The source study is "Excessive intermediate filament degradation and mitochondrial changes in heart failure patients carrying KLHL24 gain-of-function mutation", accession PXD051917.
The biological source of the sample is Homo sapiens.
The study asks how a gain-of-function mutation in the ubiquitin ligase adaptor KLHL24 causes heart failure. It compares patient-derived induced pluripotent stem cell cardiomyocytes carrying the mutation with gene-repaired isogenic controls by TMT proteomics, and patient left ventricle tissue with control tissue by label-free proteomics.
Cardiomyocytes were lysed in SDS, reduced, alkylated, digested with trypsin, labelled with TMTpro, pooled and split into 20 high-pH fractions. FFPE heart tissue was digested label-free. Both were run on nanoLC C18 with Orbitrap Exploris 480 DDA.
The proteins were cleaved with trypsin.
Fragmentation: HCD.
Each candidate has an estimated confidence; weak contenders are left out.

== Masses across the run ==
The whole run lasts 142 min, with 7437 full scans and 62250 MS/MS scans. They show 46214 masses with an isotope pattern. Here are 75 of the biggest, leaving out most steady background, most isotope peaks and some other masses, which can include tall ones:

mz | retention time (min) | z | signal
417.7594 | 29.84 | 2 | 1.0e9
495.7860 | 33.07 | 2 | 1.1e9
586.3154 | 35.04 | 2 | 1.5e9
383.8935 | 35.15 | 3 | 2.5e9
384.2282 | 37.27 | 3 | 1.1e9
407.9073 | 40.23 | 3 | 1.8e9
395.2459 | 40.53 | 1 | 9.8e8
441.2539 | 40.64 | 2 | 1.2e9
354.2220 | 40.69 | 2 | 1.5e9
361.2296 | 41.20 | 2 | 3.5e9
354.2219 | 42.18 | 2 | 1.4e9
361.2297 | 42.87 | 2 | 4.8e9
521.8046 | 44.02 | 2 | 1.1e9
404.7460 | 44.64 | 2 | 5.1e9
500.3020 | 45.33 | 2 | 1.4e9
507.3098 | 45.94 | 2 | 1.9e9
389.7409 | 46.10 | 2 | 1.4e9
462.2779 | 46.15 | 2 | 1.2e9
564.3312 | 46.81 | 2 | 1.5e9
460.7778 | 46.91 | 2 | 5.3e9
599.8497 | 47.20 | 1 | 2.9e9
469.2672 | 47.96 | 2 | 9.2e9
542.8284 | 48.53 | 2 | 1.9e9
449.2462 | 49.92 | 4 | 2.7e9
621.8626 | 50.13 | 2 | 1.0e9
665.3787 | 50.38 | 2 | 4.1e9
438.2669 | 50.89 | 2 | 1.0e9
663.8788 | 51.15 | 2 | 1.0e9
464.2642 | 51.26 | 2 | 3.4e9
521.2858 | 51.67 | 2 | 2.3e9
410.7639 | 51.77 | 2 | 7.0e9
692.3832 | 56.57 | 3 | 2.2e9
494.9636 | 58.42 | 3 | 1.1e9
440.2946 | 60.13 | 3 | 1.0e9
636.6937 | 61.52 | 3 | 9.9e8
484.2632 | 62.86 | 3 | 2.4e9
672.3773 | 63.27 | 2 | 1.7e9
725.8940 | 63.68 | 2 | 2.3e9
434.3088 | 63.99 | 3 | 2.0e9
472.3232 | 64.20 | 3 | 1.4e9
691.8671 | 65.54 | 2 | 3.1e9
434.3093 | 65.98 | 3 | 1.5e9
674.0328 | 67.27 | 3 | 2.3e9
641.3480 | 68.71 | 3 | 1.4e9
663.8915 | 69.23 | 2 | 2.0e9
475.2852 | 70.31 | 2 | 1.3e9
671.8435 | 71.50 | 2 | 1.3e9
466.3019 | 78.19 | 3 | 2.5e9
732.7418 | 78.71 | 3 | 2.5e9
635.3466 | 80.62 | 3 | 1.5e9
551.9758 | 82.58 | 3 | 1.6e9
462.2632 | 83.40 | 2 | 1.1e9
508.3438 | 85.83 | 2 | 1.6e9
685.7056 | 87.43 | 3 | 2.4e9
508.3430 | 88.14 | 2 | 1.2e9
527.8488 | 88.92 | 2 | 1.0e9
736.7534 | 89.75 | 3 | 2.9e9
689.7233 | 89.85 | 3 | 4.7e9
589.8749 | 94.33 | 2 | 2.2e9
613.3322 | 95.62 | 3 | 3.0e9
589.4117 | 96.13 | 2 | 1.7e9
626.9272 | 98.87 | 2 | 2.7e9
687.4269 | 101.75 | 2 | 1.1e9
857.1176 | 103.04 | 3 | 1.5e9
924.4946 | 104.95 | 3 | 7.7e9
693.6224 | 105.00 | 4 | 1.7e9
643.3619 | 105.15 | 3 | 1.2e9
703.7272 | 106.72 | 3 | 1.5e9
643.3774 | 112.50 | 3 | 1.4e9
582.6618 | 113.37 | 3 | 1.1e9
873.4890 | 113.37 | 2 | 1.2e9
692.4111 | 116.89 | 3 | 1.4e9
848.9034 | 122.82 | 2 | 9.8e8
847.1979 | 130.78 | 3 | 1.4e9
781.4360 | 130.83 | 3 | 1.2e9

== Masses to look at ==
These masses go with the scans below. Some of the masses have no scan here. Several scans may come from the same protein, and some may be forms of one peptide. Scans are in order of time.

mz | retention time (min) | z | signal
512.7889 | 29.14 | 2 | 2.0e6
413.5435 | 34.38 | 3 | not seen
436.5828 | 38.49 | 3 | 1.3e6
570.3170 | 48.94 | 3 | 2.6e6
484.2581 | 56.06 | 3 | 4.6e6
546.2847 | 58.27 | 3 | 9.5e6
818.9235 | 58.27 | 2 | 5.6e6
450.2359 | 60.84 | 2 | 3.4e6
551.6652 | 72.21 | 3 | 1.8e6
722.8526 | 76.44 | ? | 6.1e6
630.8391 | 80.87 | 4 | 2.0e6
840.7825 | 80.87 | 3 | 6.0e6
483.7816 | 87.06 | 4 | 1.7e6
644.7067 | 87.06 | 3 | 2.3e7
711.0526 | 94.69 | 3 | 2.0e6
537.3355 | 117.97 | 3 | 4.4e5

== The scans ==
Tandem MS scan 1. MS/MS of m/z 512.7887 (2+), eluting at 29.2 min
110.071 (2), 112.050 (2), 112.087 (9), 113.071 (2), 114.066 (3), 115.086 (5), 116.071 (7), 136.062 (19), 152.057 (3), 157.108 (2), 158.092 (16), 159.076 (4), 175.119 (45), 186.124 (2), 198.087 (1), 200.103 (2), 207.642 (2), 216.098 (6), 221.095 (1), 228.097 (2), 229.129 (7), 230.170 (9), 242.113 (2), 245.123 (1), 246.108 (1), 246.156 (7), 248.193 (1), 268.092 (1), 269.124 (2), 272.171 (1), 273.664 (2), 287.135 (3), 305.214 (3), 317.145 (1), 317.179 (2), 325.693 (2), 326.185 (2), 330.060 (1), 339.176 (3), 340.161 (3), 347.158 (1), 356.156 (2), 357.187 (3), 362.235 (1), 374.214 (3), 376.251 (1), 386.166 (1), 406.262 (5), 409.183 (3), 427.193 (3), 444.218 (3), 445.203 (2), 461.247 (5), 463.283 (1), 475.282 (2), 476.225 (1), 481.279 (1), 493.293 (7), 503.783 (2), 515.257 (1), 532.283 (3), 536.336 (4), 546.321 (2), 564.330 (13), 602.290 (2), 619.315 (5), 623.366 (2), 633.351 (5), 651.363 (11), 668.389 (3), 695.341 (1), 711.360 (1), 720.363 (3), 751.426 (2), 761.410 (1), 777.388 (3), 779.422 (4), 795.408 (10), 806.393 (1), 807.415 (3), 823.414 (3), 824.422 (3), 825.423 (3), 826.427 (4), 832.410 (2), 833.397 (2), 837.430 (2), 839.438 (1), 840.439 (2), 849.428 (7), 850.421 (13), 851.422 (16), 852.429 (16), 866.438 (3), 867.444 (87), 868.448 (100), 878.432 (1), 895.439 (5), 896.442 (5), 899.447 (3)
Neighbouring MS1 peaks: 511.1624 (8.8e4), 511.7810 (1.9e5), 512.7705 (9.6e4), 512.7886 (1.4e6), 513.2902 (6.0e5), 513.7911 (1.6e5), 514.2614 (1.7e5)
Call: (+304.21)-TSASQAR [99%]
Source protein: Smoothelin (SMTN, P53814)
Labelled peaks: 112.087 = imm(R-NH3) | 157.108 = y1-H2O | 158.092 = y1-NH3 | 175.119 = y1 | 228.097 = int. SAS-H2O | 229.129 = y2-NH3 | 246.108 = int. SAS | 246.156 = y2 | 269.124 = int. ASQ-H2O | 287.135 = int. ASQ | 305.214 = cleaved tag | 357.187 = y3-NH3 | 374.214 = y3 | 406.262 = b1 | 444.218 = y4-NH3 | 461.247 = y4 | 475.282 = b2-H2O | 493.293 = b2 | 503.783 = p-H2O²⁺ | 515.257 = y5-NH3 | 532.283 = y5 | 536.336 = a3 | 546.321 = b3-H2O | 564.330 = b3 | 602.290 = y6-NH3 | 619.315 = y6 | 623.366 = a4 | 633.351 = b4-H2O | 651.363 = b4 | 751.426 = a5 | 761.410 = b5-H2O | 779.422 = b5

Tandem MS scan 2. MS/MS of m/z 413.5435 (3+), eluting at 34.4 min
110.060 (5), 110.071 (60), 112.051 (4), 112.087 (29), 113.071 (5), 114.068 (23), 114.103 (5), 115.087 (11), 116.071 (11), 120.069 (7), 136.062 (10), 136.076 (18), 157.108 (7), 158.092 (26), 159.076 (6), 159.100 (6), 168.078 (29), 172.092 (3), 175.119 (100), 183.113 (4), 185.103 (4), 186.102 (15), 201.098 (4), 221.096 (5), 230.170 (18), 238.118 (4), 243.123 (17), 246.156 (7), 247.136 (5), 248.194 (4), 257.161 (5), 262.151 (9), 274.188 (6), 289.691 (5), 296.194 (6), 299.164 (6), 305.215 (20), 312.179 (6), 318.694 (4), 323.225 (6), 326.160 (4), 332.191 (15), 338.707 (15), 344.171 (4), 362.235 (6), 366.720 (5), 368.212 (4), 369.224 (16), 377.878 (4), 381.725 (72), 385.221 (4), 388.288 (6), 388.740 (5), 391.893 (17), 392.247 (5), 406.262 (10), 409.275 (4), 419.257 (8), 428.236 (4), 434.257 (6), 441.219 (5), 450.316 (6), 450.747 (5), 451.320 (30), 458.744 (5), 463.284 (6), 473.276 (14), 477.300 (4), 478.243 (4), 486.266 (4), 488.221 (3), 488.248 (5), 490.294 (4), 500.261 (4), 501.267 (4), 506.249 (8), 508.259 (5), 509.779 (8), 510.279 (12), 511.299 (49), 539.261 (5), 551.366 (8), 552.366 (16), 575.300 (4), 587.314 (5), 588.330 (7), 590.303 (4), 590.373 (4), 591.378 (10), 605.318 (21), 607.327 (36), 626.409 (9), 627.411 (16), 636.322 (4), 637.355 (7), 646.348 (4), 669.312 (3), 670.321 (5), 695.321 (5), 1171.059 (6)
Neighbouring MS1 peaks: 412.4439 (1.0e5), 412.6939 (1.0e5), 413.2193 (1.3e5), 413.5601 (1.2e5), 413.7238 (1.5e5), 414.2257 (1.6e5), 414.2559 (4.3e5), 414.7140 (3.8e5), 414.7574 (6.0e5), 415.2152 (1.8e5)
Call: no peptide assigned

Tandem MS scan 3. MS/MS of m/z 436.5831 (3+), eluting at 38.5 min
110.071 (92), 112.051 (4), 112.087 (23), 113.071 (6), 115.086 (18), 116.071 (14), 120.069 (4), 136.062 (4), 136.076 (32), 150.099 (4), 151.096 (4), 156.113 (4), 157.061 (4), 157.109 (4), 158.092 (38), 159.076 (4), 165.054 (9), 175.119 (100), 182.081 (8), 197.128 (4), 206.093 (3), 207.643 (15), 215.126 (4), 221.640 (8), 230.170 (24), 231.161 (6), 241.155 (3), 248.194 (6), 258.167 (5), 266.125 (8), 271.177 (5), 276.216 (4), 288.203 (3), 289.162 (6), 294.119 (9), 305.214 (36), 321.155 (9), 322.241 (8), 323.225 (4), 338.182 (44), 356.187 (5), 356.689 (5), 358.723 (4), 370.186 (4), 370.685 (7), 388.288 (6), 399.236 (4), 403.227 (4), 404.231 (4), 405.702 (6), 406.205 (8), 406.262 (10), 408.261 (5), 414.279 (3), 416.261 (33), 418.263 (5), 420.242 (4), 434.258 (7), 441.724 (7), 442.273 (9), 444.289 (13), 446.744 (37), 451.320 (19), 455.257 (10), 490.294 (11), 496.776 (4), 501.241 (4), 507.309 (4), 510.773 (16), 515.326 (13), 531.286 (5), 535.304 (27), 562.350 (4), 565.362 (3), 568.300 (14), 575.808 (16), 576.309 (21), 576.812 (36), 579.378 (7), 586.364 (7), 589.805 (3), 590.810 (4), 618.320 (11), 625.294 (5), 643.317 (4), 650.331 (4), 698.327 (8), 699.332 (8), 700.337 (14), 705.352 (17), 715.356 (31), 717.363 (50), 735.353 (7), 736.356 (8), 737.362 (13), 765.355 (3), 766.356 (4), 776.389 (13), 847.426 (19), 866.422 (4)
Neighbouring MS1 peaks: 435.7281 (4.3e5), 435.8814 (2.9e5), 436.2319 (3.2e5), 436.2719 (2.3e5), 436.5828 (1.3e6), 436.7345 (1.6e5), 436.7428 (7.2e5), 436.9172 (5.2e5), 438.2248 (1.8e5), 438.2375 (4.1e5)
Call: (+304.21)-RAASSDQLR [99%]
Source protein: Tight junction protein 2 (TJP2, Q9UDY2)
Labelled peaks: 112.087 = imm(R-NH3) | 157.109 = y1-H2O | 158.092 = y1-NH3 | 175.119 = y1 | 231.161 = b1²⁺ | 258.167 = b2-NH3²⁺ | 271.177 = y2-NH3 | 288.203 = y2 | 305.214 = cleaved tag | 399.236 = y3-NH3 | 416.261 = y3 | 446.744 = b6²⁺ | 510.773 = b7²⁺ | 515.326 = b2-NH3 | 531.286 = y4 | 586.364 = b3-NH3 | 618.320 = y5 | 705.352 = y6 | 776.389 = y7 | 847.426 = y8

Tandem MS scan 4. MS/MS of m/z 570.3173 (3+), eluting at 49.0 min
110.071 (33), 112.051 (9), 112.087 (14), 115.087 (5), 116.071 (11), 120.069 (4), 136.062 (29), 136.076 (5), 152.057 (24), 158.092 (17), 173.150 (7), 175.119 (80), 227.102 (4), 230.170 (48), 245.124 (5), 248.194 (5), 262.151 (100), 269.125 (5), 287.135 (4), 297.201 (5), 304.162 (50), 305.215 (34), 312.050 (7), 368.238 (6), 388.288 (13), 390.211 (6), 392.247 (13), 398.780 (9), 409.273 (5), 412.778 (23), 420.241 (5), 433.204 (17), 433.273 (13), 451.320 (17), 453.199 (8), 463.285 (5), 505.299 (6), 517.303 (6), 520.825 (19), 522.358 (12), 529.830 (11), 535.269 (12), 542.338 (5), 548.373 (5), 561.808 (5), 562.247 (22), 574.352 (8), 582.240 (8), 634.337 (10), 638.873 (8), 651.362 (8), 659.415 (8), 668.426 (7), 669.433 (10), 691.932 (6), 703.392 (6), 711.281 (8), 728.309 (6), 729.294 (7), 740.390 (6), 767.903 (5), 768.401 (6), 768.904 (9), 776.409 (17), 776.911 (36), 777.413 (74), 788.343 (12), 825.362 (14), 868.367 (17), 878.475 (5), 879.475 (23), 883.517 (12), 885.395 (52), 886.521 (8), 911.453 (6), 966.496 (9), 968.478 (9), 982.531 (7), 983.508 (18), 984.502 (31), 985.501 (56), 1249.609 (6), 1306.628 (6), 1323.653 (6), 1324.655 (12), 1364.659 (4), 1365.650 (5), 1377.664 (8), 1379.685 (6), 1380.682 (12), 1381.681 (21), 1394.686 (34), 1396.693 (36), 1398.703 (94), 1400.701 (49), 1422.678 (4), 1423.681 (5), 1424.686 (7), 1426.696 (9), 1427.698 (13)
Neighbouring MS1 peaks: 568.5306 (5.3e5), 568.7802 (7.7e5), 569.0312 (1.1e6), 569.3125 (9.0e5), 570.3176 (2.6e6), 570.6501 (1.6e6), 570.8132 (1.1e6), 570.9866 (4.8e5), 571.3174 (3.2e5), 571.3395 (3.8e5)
Call: (+304.21)-SK(+304.21)PPEEEER [99%]
Source protein: Integrator complex subunit 13 (INTS13, Q9NVM9)
Labelled peaks: 112.087 = imm(R-NH3) | 158.092 = y1-NH3 | 175.119 = y1 | 287.135 = y2-NH3 | 304.162 = y2 | 305.215 = cleaved tag | 392.247 = b1 | 412.778 = b2²⁺ | 433.204 = y3 | 453.199 = int. PPEE | 562.247 = y4 | 574.352 = b5²⁺ | 582.240 = int. PPEEE | 638.873 = b6²⁺ | 703.392 = b7²⁺ | 711.281 = int. PPEEEE | 788.343 = y6 | 868.367 = y7-NH3 | 885.395 = y7

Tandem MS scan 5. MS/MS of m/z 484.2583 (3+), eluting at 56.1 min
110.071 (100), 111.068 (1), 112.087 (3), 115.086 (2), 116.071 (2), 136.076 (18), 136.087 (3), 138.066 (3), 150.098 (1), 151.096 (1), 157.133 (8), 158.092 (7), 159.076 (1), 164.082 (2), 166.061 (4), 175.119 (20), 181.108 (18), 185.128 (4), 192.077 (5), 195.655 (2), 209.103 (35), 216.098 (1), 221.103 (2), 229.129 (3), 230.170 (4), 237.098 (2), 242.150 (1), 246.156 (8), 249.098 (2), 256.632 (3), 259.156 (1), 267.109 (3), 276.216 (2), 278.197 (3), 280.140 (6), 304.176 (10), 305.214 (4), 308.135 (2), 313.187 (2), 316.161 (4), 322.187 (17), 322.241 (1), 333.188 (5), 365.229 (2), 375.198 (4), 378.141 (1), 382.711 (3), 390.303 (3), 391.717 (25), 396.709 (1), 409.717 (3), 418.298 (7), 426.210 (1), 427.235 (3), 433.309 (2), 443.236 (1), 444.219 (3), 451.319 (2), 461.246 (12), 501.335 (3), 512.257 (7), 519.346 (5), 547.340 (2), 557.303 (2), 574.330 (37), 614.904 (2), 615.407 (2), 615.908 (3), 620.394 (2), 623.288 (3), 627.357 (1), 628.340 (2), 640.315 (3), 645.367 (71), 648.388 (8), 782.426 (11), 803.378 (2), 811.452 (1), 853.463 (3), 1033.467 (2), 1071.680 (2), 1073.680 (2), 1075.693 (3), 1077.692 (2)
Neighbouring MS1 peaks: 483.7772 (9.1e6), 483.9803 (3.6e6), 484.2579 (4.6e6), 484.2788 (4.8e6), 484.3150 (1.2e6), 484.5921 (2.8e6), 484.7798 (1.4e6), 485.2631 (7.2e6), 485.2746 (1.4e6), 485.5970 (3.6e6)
Call: (+304.21)-ITEYQHEAR [99%]
Source protein: Integrator complex subunit 13 (INTS13, Q9NVM9)
Labelled peaks: 110.071 = imm(H) | 112.087 = imm(R-NH3) | 136.076 = imm(Y) | 158.092 = y1-NH3 | 175.119 = y1 | 229.129 = y2-NH3 | 246.156 = y2 | 256.632 = y4²⁺ | 305.214 = cleaved tag | 375.198 = y3 | 390.303 = a1 | 418.298 = b1 | 501.335 = b2-H2O | 512.257 = y4 | 519.346 = b2 | 620.394 = a3 | 623.288 = y5-NH3 | 640.315 = y5 | 648.388 = b3 | 803.378 = y6 | 811.452 = b4 | 1033.467 = y8

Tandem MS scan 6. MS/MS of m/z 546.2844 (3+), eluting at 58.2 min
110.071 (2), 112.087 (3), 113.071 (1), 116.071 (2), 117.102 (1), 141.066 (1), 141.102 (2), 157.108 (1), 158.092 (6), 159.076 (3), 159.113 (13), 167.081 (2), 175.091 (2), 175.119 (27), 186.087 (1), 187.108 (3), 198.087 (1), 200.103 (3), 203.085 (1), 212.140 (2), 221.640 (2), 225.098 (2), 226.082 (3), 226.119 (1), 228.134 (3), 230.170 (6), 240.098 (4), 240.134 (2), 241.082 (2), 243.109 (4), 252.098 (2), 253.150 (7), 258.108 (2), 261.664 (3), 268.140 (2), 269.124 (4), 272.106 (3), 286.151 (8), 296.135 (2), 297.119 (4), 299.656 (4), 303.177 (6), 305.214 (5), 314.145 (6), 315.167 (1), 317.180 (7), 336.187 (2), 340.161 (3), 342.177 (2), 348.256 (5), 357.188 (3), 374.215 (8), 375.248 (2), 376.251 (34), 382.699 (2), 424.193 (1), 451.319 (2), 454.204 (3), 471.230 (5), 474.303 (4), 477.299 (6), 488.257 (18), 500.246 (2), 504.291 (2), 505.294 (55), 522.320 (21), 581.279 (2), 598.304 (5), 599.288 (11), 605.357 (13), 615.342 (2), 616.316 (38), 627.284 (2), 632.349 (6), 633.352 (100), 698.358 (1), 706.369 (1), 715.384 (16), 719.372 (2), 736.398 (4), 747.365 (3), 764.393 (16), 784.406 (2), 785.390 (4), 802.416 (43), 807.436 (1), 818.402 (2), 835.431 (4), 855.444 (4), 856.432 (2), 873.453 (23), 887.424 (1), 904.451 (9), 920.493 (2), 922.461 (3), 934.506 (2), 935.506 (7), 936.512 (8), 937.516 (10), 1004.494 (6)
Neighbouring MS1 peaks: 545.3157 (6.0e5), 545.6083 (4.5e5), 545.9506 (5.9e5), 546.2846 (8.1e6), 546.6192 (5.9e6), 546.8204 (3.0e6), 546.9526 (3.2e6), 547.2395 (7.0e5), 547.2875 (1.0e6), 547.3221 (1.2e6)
Call: (+304.21)-AEQMASVQNAQR [99%]
Source protein: Tight junction protein 2 (TJP2, Q9UDY2)
Labelled peaks: 112.087 = imm(R-NH3) | 141.066 = int. AS-H2O | 157.108 = y1-H2O | 158.092 = y1-NH3 | 159.076 = int. AS | 159.113 = int. SV-CO | 175.091 = int. MA-CO | 175.119 = y1 | 186.087 = int. NA | 187.108 = int. SV | 200.103 = int. AQ | 203.085 = int. MA | 228.134 = int. VQ | 240.098 = int. EQ-H2O | 243.109 = int. QN | 258.108 = int. EQ | 286.151 = y2-NH3 | 303.177 = y2 | 305.214 = cleaved tag | 314.145 = int. QNA | 315.167 = int. SVQ | 342.177 = int. VQN | 348.256 = a1 | 357.188 = y3-NH3 | 374.215 = y3 | 376.251 = b1 | 471.230 = y4-NH3 | 477.299 = a2 | 488.257 = y4 | 505.294 = b2 | 599.288 = y5-NH3 | 605.357 = a3 | 615.342 = b3-H2O | 616.316 = y5 | 633.352 = b3 | 698.358 = y6-NH3 | 715.384 = y6 | 736.398 = a4 | 747.365 = b4-NH3 | 764.393 = b4 | 784.406 = y7-H2O | 785.390 = y7-NH3 | 802.416 = y7 | 807.436 = a5 | 818.402 = b5-NH3 | 835.431 = b5 | 855.444 = y8-H2O | 856.432 = y8-NH3 | 873.453 = y8 | 904.451 = b6-H2O | 922.461 = b6 | 1004.494 = y9

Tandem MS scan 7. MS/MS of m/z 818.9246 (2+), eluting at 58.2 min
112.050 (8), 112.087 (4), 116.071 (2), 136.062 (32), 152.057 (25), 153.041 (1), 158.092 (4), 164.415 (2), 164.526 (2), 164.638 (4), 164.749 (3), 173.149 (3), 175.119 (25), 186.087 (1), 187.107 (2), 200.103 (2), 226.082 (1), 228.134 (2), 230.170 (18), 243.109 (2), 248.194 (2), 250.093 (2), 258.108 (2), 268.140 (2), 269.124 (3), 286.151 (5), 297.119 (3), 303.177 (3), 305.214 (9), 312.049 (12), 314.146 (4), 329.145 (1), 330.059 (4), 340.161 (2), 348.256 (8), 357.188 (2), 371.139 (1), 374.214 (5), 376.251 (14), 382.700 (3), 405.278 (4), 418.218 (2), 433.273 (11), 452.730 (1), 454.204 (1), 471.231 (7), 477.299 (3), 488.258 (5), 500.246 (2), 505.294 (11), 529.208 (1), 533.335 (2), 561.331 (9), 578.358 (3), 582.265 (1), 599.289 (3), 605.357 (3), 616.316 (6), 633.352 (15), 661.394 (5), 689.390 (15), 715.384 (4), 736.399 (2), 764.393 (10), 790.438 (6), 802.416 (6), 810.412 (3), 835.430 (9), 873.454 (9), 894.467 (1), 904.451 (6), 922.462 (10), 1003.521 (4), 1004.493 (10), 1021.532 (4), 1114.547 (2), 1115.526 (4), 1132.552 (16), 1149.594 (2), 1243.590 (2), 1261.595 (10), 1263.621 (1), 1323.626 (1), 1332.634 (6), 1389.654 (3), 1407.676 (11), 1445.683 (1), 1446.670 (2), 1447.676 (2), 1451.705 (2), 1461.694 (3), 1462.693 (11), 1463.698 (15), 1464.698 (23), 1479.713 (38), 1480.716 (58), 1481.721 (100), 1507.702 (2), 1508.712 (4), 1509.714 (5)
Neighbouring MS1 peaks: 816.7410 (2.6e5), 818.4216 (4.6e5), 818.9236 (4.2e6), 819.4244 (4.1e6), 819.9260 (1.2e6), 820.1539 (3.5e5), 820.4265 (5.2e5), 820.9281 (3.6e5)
The same neutral mass as scan 6, in a different charge state and at about the same time. Recurring here: scan 6's y2, y3, y4, y5, y6, y7, y8 and y9.
Call: (+304.21)-AEQMASVQNAQR [99%]
Source protein: Tight junction protein 2 (TJP2, Q9UDY2)
Labelled peaks: 112.087 = imm(R-NH3) | 158.092 = y1-NH3 | 175.119 = y1 | 286.151 = y2-NH3 | 303.177 = y2 | 305.214 = cleaved tag | 314.146 = int. QNA | 348.256 = a1 | 357.188 = y3-NH3 | 374.214 = y3 | 376.251 = b1 | 471.231 = y4-NH3 | 477.299 = a2 | 488.258 = y4 | 505.294 = b2 | 599.289 = y5-NH3 | 605.357 = a3 | 616.316 = y5 | 633.352 = b3 | 715.384 = y6 | 736.399 = a4 | 764.393 = b4 | 802.416 = y7 | 810.412 = p-NH3²⁺ | 835.430 = b5 | 873.454 = y8 | 894.467 = a6 | 904.451 = b6-H2O | 922.462 = b6 | 1003.521 = b7-H2O | 1004.493 = y9 | 1021.532 = b7 | 1114.547 = y10-H2O | 1115.526 = y10-NH3 | 1132.552 = y10 | 1149.594 = b8 | 1243.590 = y11-H2O | 1261.595 = y11 | 1263.621 = b9

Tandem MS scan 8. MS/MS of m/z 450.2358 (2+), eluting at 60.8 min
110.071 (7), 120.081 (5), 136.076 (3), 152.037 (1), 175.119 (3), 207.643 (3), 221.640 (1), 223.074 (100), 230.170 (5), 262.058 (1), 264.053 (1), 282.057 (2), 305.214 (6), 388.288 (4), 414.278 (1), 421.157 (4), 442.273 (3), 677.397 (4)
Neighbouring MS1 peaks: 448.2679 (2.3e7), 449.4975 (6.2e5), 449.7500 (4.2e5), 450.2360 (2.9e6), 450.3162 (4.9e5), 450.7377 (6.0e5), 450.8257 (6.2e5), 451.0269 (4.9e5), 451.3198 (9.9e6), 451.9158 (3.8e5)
Call: unassigned

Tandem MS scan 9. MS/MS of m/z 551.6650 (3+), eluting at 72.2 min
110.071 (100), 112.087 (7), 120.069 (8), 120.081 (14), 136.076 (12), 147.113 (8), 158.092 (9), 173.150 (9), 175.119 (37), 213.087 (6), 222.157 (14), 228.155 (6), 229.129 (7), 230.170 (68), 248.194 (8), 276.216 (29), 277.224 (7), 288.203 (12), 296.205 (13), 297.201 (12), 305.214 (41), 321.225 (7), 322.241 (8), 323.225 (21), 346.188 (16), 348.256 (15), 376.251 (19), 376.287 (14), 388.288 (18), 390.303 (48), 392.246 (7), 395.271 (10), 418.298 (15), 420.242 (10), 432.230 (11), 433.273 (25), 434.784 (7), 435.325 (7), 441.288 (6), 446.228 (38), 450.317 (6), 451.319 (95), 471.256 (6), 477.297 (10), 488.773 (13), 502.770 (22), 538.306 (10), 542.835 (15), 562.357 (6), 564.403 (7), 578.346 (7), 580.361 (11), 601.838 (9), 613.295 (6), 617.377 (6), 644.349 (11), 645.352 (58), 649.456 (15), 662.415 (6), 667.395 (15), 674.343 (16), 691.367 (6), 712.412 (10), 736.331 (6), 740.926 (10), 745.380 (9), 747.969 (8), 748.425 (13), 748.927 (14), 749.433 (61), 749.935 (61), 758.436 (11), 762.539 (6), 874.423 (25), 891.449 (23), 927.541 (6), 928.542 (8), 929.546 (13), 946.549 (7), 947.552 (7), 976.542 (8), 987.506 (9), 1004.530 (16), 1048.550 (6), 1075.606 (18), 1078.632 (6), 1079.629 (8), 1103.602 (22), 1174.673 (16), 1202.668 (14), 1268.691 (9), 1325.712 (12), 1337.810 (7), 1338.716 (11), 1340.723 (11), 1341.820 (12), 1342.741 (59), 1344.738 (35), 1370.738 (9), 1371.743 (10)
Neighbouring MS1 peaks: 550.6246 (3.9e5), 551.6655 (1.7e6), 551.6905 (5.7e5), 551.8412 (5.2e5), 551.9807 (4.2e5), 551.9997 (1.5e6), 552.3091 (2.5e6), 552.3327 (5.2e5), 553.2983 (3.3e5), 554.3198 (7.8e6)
Call: (+304.21)-DRDAEIVVK(+304.21) [99%]
Source protein: Receptor tyrosine-protein kinase erbB-3 (ERBB3, P21860)
Labelled peaks: 112.087 = imm(R-NH3) | 305.214 = cleaved tag | 346.188 = b3²⁺ | 392.246 = a1 | 420.242 = b1 | 446.228 = b5²⁺ | 451.319 = y1 | 502.770 = b6²⁺ | 601.838 = b8²⁺ | 617.377 = y8²⁺ | 649.456 = y3 | 674.343 = b3-NH3 | 691.367 = b3 | 745.380 = b4-NH3 | 762.539 = y4 | 874.423 = b5-NH3 | 891.449 = b5 | 976.542 = a6 | 987.506 = b6-NH3 | 1004.530 = b6 | 1075.606 = a7 | 1103.602 = b7 | 1174.673 = a8 | 1202.668 = b8

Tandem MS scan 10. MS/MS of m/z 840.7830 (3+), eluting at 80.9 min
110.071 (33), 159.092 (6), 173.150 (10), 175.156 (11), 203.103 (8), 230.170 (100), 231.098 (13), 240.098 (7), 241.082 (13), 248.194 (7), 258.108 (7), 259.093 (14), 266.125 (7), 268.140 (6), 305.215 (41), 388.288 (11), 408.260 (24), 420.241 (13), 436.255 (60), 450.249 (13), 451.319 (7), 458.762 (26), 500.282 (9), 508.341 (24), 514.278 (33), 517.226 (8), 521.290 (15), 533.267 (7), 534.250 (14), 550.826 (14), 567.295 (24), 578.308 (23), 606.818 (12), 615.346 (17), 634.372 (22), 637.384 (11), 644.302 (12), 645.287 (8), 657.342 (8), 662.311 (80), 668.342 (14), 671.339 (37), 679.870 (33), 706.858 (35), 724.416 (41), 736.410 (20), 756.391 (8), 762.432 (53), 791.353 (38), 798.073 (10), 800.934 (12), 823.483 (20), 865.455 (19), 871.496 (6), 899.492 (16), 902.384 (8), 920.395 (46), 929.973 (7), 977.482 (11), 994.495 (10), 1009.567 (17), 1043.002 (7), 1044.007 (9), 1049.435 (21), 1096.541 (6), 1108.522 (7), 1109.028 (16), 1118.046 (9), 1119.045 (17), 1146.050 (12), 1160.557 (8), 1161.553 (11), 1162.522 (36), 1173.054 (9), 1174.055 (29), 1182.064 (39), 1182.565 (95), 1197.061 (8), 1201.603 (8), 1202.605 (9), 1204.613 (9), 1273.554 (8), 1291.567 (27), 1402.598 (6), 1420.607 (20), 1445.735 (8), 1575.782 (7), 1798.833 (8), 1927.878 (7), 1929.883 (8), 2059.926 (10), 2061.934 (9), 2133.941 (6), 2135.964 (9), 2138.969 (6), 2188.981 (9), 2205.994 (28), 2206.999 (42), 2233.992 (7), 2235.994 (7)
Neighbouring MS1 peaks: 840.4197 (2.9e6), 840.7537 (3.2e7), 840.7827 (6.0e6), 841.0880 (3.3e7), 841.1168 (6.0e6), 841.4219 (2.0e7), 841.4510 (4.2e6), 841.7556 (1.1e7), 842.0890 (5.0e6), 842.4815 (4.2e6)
Call: (+304.21)-DTIQHQQGEAVWVSEGK(+304.21) [99%]
Source protein: Tight junction protein 2 (TJP2, Q9UDY2)
Labelled peaks: 110.071 = imm(H) | 159.092 = imm(W) | 240.098 = int. GEA-H2O | 258.108 = int. GEA | 305.215 = cleaved tag | 420.241 = b1 | 450.249 = b5²⁺ | 451.319 = y1 | 508.341 = y2 | 514.278 = b6²⁺ | 521.290 = b2 | 578.308 = b7²⁺ | 606.818 = b8²⁺ | 634.372 = b3 | 637.384 = y3 | 671.339 = b9²⁺ | 706.858 = b10²⁺ | 724.416 = y4 | 756.391 = b11²⁺ | 762.432 = b4 | 823.483 = y5 | 871.496 = a5 | 899.492 = b5 | 1009.567 = y6

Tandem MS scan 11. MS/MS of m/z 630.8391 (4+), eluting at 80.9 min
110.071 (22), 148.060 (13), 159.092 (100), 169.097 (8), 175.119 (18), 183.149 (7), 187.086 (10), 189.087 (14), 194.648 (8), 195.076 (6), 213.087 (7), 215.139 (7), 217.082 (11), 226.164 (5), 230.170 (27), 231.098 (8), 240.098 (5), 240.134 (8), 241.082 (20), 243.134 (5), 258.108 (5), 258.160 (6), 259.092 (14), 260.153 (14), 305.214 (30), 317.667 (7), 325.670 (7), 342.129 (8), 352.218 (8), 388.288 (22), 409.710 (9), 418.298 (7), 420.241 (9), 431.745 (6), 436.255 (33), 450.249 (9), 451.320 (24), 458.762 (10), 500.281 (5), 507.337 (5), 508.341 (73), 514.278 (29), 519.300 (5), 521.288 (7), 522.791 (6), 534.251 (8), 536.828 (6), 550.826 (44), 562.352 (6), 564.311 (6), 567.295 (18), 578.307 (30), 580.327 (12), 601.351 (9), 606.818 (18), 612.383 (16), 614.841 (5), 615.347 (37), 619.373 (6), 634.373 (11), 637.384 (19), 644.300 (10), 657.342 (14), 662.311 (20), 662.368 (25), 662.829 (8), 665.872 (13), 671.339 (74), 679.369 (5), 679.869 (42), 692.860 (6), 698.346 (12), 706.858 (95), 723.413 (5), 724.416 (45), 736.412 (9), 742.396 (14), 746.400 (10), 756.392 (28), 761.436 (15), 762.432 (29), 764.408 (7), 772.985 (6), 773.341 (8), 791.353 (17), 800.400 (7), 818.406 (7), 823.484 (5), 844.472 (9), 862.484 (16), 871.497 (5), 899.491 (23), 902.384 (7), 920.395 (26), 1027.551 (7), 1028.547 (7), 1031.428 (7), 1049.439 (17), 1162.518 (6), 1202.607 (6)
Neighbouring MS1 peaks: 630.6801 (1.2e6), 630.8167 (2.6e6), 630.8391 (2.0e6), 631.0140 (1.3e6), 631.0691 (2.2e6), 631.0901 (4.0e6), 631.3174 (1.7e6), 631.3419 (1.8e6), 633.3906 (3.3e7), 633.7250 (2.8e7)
The same neutral mass as scan 10, at another charge and at about the same time. Shared peaks include scan 10's b9²⁺, b10²⁺, b11²⁺, y1, y2, y3, y4 and y5.
Call: (+304.21)-DTIQHQQGEAVWVSEGK(+304.21) [99%]
Source protein: Tight junction protein 2 (TJP2, Q9UDY2)
Labelled peaks: 110.071 = imm(H) | 159.092 = imm(W) | 189.087 = int. SE-CO | 215.139 = int. TI | 217.082 = int. SE | 226.164 = y1²⁺ | 240.098 = int. GEA-H2O | 258.108 = int. GEA | 305.214 = cleaved tag | 420.241 = b1 | 450.249 = b5²⁺ | 451.320 = y1 | 508.341 = y2 | 514.278 = b6²⁺ | 521.288 = b2 | 578.307 = b7²⁺ | 606.818 = b8²⁺ | 619.373 = y3-H2O | 634.373 = b3 | 637.384 = y3 | 662.829 = b9-NH3²⁺ | 671.339 = b9²⁺ | 698.346 = b10-NH3²⁺ | 706.858 = b10²⁺ | 724.416 = y4 | 756.392 = b11²⁺ | 762.432 = b4 | 823.484 = y5 | 871.497 = a5 | 899.491 = b5 | 1027.551 = b6
Likely interfering peptide: (+304.21)-IEDVTPIPSDSTRR, 3+, precursor 630.68. Ions: 175.119 = y1 | 519.300 = y4 | 662.368 = b3 | 761.436 = b4 | 818.406 = y7 | 862.484 = b5 | 1028.547 = y9

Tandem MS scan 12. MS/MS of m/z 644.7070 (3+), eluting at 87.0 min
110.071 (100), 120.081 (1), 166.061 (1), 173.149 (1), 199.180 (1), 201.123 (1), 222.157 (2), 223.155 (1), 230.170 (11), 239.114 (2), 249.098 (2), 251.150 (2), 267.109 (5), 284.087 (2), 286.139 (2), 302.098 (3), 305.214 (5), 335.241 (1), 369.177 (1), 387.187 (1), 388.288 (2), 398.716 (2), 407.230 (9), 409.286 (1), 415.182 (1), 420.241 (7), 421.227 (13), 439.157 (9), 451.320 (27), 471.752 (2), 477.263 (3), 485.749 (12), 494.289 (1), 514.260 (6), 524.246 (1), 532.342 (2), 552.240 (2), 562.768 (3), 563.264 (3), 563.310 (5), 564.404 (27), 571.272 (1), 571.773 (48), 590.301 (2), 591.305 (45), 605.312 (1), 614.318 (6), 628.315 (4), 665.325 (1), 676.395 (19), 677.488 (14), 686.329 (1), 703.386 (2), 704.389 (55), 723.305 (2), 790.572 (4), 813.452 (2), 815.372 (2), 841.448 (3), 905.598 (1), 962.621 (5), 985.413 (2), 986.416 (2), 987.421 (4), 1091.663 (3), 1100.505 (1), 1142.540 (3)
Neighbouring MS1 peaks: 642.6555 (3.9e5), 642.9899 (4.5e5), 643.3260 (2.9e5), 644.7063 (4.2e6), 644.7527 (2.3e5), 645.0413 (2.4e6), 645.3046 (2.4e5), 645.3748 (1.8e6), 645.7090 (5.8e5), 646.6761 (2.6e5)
Call: (+304.21)-DGNLHEGDIILK(+304.21) [99%]
Source protein: Tight junction protein 2 (TJP2, Q9UDY2)
Labelled peaks: 110.071 = imm(H) | 223.155 = int. LH-CO | 239.114 = int. HE-CO | 249.098 = int. HE-H2O | 251.150 = int. LH | 267.109 = int. HE | 284.087 = int. EGD-H2O | 286.139 = int. GDI | 302.098 = int. EGD | 305.214 = cleaved tag | 415.182 = int. EGDI | 420.241 = b1 | 421.227 = b5²⁺ | 439.157 = int. HEGD | 451.320 = y1 | 477.263 = b2 | 485.749 = b6²⁺ | 514.260 = b7²⁺ | 562.768 = b8-H2O²⁺ | 563.264 = b8-NH3²⁺ | 563.310 = a3 | 564.404 = y2 | 571.773 = b8²⁺ | 591.305 = b3 | 628.315 = b9²⁺ | 676.395 = a4 | 677.488 = y3 | 704.389 = b4 | 790.572 = y4 | 813.452 = a5 | 841.448 = b5 | 905.598 = y5 | 962.621 = y6 | 1091.663 = y7 | 1142.540 = b8

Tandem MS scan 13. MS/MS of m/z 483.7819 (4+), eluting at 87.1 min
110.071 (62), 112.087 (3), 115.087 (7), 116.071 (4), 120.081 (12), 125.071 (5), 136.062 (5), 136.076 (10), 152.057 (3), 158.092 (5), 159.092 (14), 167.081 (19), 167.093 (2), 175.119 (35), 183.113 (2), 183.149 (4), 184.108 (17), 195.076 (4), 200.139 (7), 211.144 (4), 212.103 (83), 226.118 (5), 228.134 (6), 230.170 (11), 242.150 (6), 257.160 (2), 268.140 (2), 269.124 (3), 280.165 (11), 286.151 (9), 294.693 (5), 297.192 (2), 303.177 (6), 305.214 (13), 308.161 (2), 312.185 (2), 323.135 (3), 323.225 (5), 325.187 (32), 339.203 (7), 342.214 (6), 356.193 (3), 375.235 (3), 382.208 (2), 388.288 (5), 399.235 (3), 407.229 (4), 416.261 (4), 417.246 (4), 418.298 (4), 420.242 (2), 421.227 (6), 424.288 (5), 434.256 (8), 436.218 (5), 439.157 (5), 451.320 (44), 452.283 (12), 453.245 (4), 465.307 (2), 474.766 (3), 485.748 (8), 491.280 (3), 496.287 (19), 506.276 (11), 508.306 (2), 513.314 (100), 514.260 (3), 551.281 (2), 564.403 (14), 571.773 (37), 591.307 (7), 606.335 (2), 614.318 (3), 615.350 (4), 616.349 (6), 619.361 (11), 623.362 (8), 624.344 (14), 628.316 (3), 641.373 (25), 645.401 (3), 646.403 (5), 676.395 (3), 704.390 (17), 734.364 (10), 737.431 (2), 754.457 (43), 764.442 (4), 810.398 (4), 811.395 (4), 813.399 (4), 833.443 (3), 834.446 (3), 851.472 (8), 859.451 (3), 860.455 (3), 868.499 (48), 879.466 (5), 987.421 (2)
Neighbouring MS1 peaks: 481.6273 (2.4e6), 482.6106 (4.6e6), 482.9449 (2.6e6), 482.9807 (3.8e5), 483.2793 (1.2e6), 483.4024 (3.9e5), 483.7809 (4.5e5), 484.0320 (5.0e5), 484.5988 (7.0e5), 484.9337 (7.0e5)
Same neutral mass as scan 12, in a different charge state and at about the same time. The peaks in common include that scan's b4, b5²⁺, b6²⁺, b7²⁺, b8²⁺, b9²⁺, y1 and y2.
Call: (+304.21)-DGNLHEGDIILK(+304.21) [99%]
Source protein: Tight junction protein 2 (TJP2, Q9UDY2)
Labelled peaks: 110.071 = imm(H) | 305.214 = cleaved tag | 420.242 = b1 | 421.227 = b5²⁺ | 451.320 = y1 | 485.748 = b6²⁺ | 514.260 = b7²⁺ | 564.403 = y2 | 571.773 = b8²⁺ | 591.307 = b3 | 628.316 = b9²⁺ | 676.395 = a4 | 704.390 = b4

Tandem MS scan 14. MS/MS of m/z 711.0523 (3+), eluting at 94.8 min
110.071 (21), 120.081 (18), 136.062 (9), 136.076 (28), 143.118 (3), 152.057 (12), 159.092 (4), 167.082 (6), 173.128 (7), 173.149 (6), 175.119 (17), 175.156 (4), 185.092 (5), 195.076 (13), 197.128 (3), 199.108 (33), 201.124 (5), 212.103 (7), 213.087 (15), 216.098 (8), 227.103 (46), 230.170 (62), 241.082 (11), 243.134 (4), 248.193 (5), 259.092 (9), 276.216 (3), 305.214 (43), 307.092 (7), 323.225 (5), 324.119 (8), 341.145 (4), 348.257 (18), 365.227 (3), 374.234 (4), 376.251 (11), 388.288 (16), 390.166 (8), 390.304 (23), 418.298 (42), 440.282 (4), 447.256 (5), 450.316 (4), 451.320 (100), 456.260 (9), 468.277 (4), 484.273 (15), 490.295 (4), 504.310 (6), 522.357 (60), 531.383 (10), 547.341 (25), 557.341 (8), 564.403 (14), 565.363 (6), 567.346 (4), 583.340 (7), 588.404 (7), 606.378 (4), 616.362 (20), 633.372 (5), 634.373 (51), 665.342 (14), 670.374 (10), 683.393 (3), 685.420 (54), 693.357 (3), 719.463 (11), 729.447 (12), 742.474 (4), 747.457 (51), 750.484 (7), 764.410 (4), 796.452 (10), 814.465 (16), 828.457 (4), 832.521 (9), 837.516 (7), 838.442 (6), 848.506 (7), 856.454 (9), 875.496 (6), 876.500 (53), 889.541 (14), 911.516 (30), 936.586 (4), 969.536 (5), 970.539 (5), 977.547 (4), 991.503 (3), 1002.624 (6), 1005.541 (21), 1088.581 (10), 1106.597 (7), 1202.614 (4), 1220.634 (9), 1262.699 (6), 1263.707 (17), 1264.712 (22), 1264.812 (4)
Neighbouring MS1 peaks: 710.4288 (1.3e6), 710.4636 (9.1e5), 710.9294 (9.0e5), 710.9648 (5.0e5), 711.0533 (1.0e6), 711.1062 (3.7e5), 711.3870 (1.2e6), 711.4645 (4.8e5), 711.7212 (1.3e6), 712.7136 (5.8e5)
Call: (+304.21)-LESLEETNPEYAK(+304.21) [99%]
Source protein: Zinc finger protein 318 (ZNF318, Q5VUA4)
Labelled peaks: 136.076 = imm(Y) | 173.128 = int. SL-CO | 199.108 = int. PE-CO | 201.124 = int. SL | 212.103 = int. NP | 216.098 = int. TN | 227.103 = int. PE | 241.082 = int. EE-H2O | 243.134 = int. LE | 259.092 = int. EE | 305.214 = cleaved tag | 341.145 = int. NPE | 390.166 = int. PEY | 390.304 = a1 | 418.298 = b1 | 447.256 = y5-H2O²⁺ | 451.320 = y1 | 456.260 = y5²⁺ | 522.357 = y2 | 547.341 = b2 | 606.378 = a3 | 616.362 = b3-H2O | 634.373 = b3 | 685.420 = y3 | 719.463 = a4 | 729.447 = b4-H2O | 747.457 = b4 | 796.452 = y4-H2O | 814.465 = y4 | 848.506 = a5 | 876.500 = b5 | 911.516 = y5 | 977.547 = a6 | 1005.541 = b6 | 1088.581 = b7-H2O | 1106.597 = b7 | 1202.614 = b8-H2O | 1220.634 = b8
Likely interfering peptide: (+304.21)-ILGPGLNK(+304.21), 2+, precursor 710.46. Ions: 531.383 = b2 | 565.363 = y2 | 588.404 = b3 | 742.474 = b5 | 832.521 = y5 | 889.541 = y6 | 1002.624 = y7

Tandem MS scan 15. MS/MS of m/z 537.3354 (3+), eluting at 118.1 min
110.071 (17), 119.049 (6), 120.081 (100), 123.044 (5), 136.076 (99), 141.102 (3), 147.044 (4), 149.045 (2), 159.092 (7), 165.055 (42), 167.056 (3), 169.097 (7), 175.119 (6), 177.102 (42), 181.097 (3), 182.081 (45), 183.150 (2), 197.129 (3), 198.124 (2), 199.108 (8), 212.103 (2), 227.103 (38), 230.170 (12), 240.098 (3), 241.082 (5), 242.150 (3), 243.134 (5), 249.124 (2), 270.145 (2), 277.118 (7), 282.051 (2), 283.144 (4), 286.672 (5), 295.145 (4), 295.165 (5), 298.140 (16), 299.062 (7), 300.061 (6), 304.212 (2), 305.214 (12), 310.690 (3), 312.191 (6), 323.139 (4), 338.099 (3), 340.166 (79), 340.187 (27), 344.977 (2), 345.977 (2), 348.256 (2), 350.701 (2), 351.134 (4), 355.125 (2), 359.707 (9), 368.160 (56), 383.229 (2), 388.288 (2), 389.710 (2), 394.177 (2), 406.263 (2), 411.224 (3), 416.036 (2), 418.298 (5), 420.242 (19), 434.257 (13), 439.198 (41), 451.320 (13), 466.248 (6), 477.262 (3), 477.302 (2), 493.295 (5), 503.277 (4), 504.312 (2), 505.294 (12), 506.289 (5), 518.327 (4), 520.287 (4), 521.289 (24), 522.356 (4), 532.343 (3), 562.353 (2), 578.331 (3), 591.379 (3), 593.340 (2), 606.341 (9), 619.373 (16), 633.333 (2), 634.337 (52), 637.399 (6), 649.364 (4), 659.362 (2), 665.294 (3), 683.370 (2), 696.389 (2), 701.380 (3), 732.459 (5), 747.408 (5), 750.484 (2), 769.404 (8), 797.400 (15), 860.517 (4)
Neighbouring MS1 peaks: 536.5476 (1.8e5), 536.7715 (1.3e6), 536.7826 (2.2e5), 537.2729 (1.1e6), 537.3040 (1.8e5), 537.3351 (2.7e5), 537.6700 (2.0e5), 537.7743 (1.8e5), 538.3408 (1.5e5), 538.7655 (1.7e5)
Call: (+304.21)-SGGLLQLWK(+304.21) [90%]
Source protein: Pleckstrin homology-like domain family A member 3 (PHLDA3, Q9Y5J5)
Labelled peaks: 159.092 = imm(W) | 305.214 = cleaved tag | 310.690 = y2-NH3²⁺ | 451.320 = y1 | 506.289 = b3 | 591.379 = a4 | 619.373 = b4 | 637.399 = y2 | 732.459 = b5 | 750.484 = y3 | 860.517 = b6

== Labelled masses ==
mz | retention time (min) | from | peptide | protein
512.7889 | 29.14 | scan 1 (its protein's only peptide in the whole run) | (+304.21)-TSASQAR | SMTN (rests on one peptide)
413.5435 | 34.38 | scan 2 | no label | -
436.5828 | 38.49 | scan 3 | (+304.21)-RAASSDQLR | TJP2
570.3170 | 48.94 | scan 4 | (+304.21)-SK(+304.21)PPEEEER | INTS13
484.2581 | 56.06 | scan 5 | (+304.21)-ITEYQHEAR | INTS13
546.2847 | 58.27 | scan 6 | (+304.21)-AEQMASVQNAQR | TJP2
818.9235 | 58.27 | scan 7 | (+304.21)-AEQMASVQNAQR | TJP2
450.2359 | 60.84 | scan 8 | no label | -
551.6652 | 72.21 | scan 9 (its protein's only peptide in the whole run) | (+304.21)-DRDAEIVVK(+304.21) | ERBB3 (rests on one peptide)
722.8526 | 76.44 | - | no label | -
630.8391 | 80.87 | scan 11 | (+304.21)-DTIQHQQGEAVWVSEGK(+304.21) | TJP2
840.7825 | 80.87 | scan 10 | (+304.21)-DTIQHQQGEAVWVSEGK(+304.21) | TJP2
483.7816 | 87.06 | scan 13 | (+304.21)-DGNLHEGDIILK(+304.21) | TJP2
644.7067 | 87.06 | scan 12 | (+304.21)-DGNLHEGDIILK(+304.21) | TJP2
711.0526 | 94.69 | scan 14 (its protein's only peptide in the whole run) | (+304.21)-LESLEETNPEYAK(+304.21) | ZNF318 (rests on one peptide)
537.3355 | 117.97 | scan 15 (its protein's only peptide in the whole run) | (+304.21)-SGGLLQLWK(+304.21) | PHLDA3 (rests on one peptide)

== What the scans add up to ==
- Scans 3, 6, 7, 10, 11, 12 and 13: 4 peptides of Tight junction protein 2 (TJP2, Q9UDY2). These scans cover residues 341-352, 665-676, 873-889 and 975-983 of its 1190 residues.
- Scans 4 and 5: 2 peptides of Integrator complex subunit 13 (INTS13, Q9NVM9). These scans cover residues 136-144 and 562-570 of its 706 residues.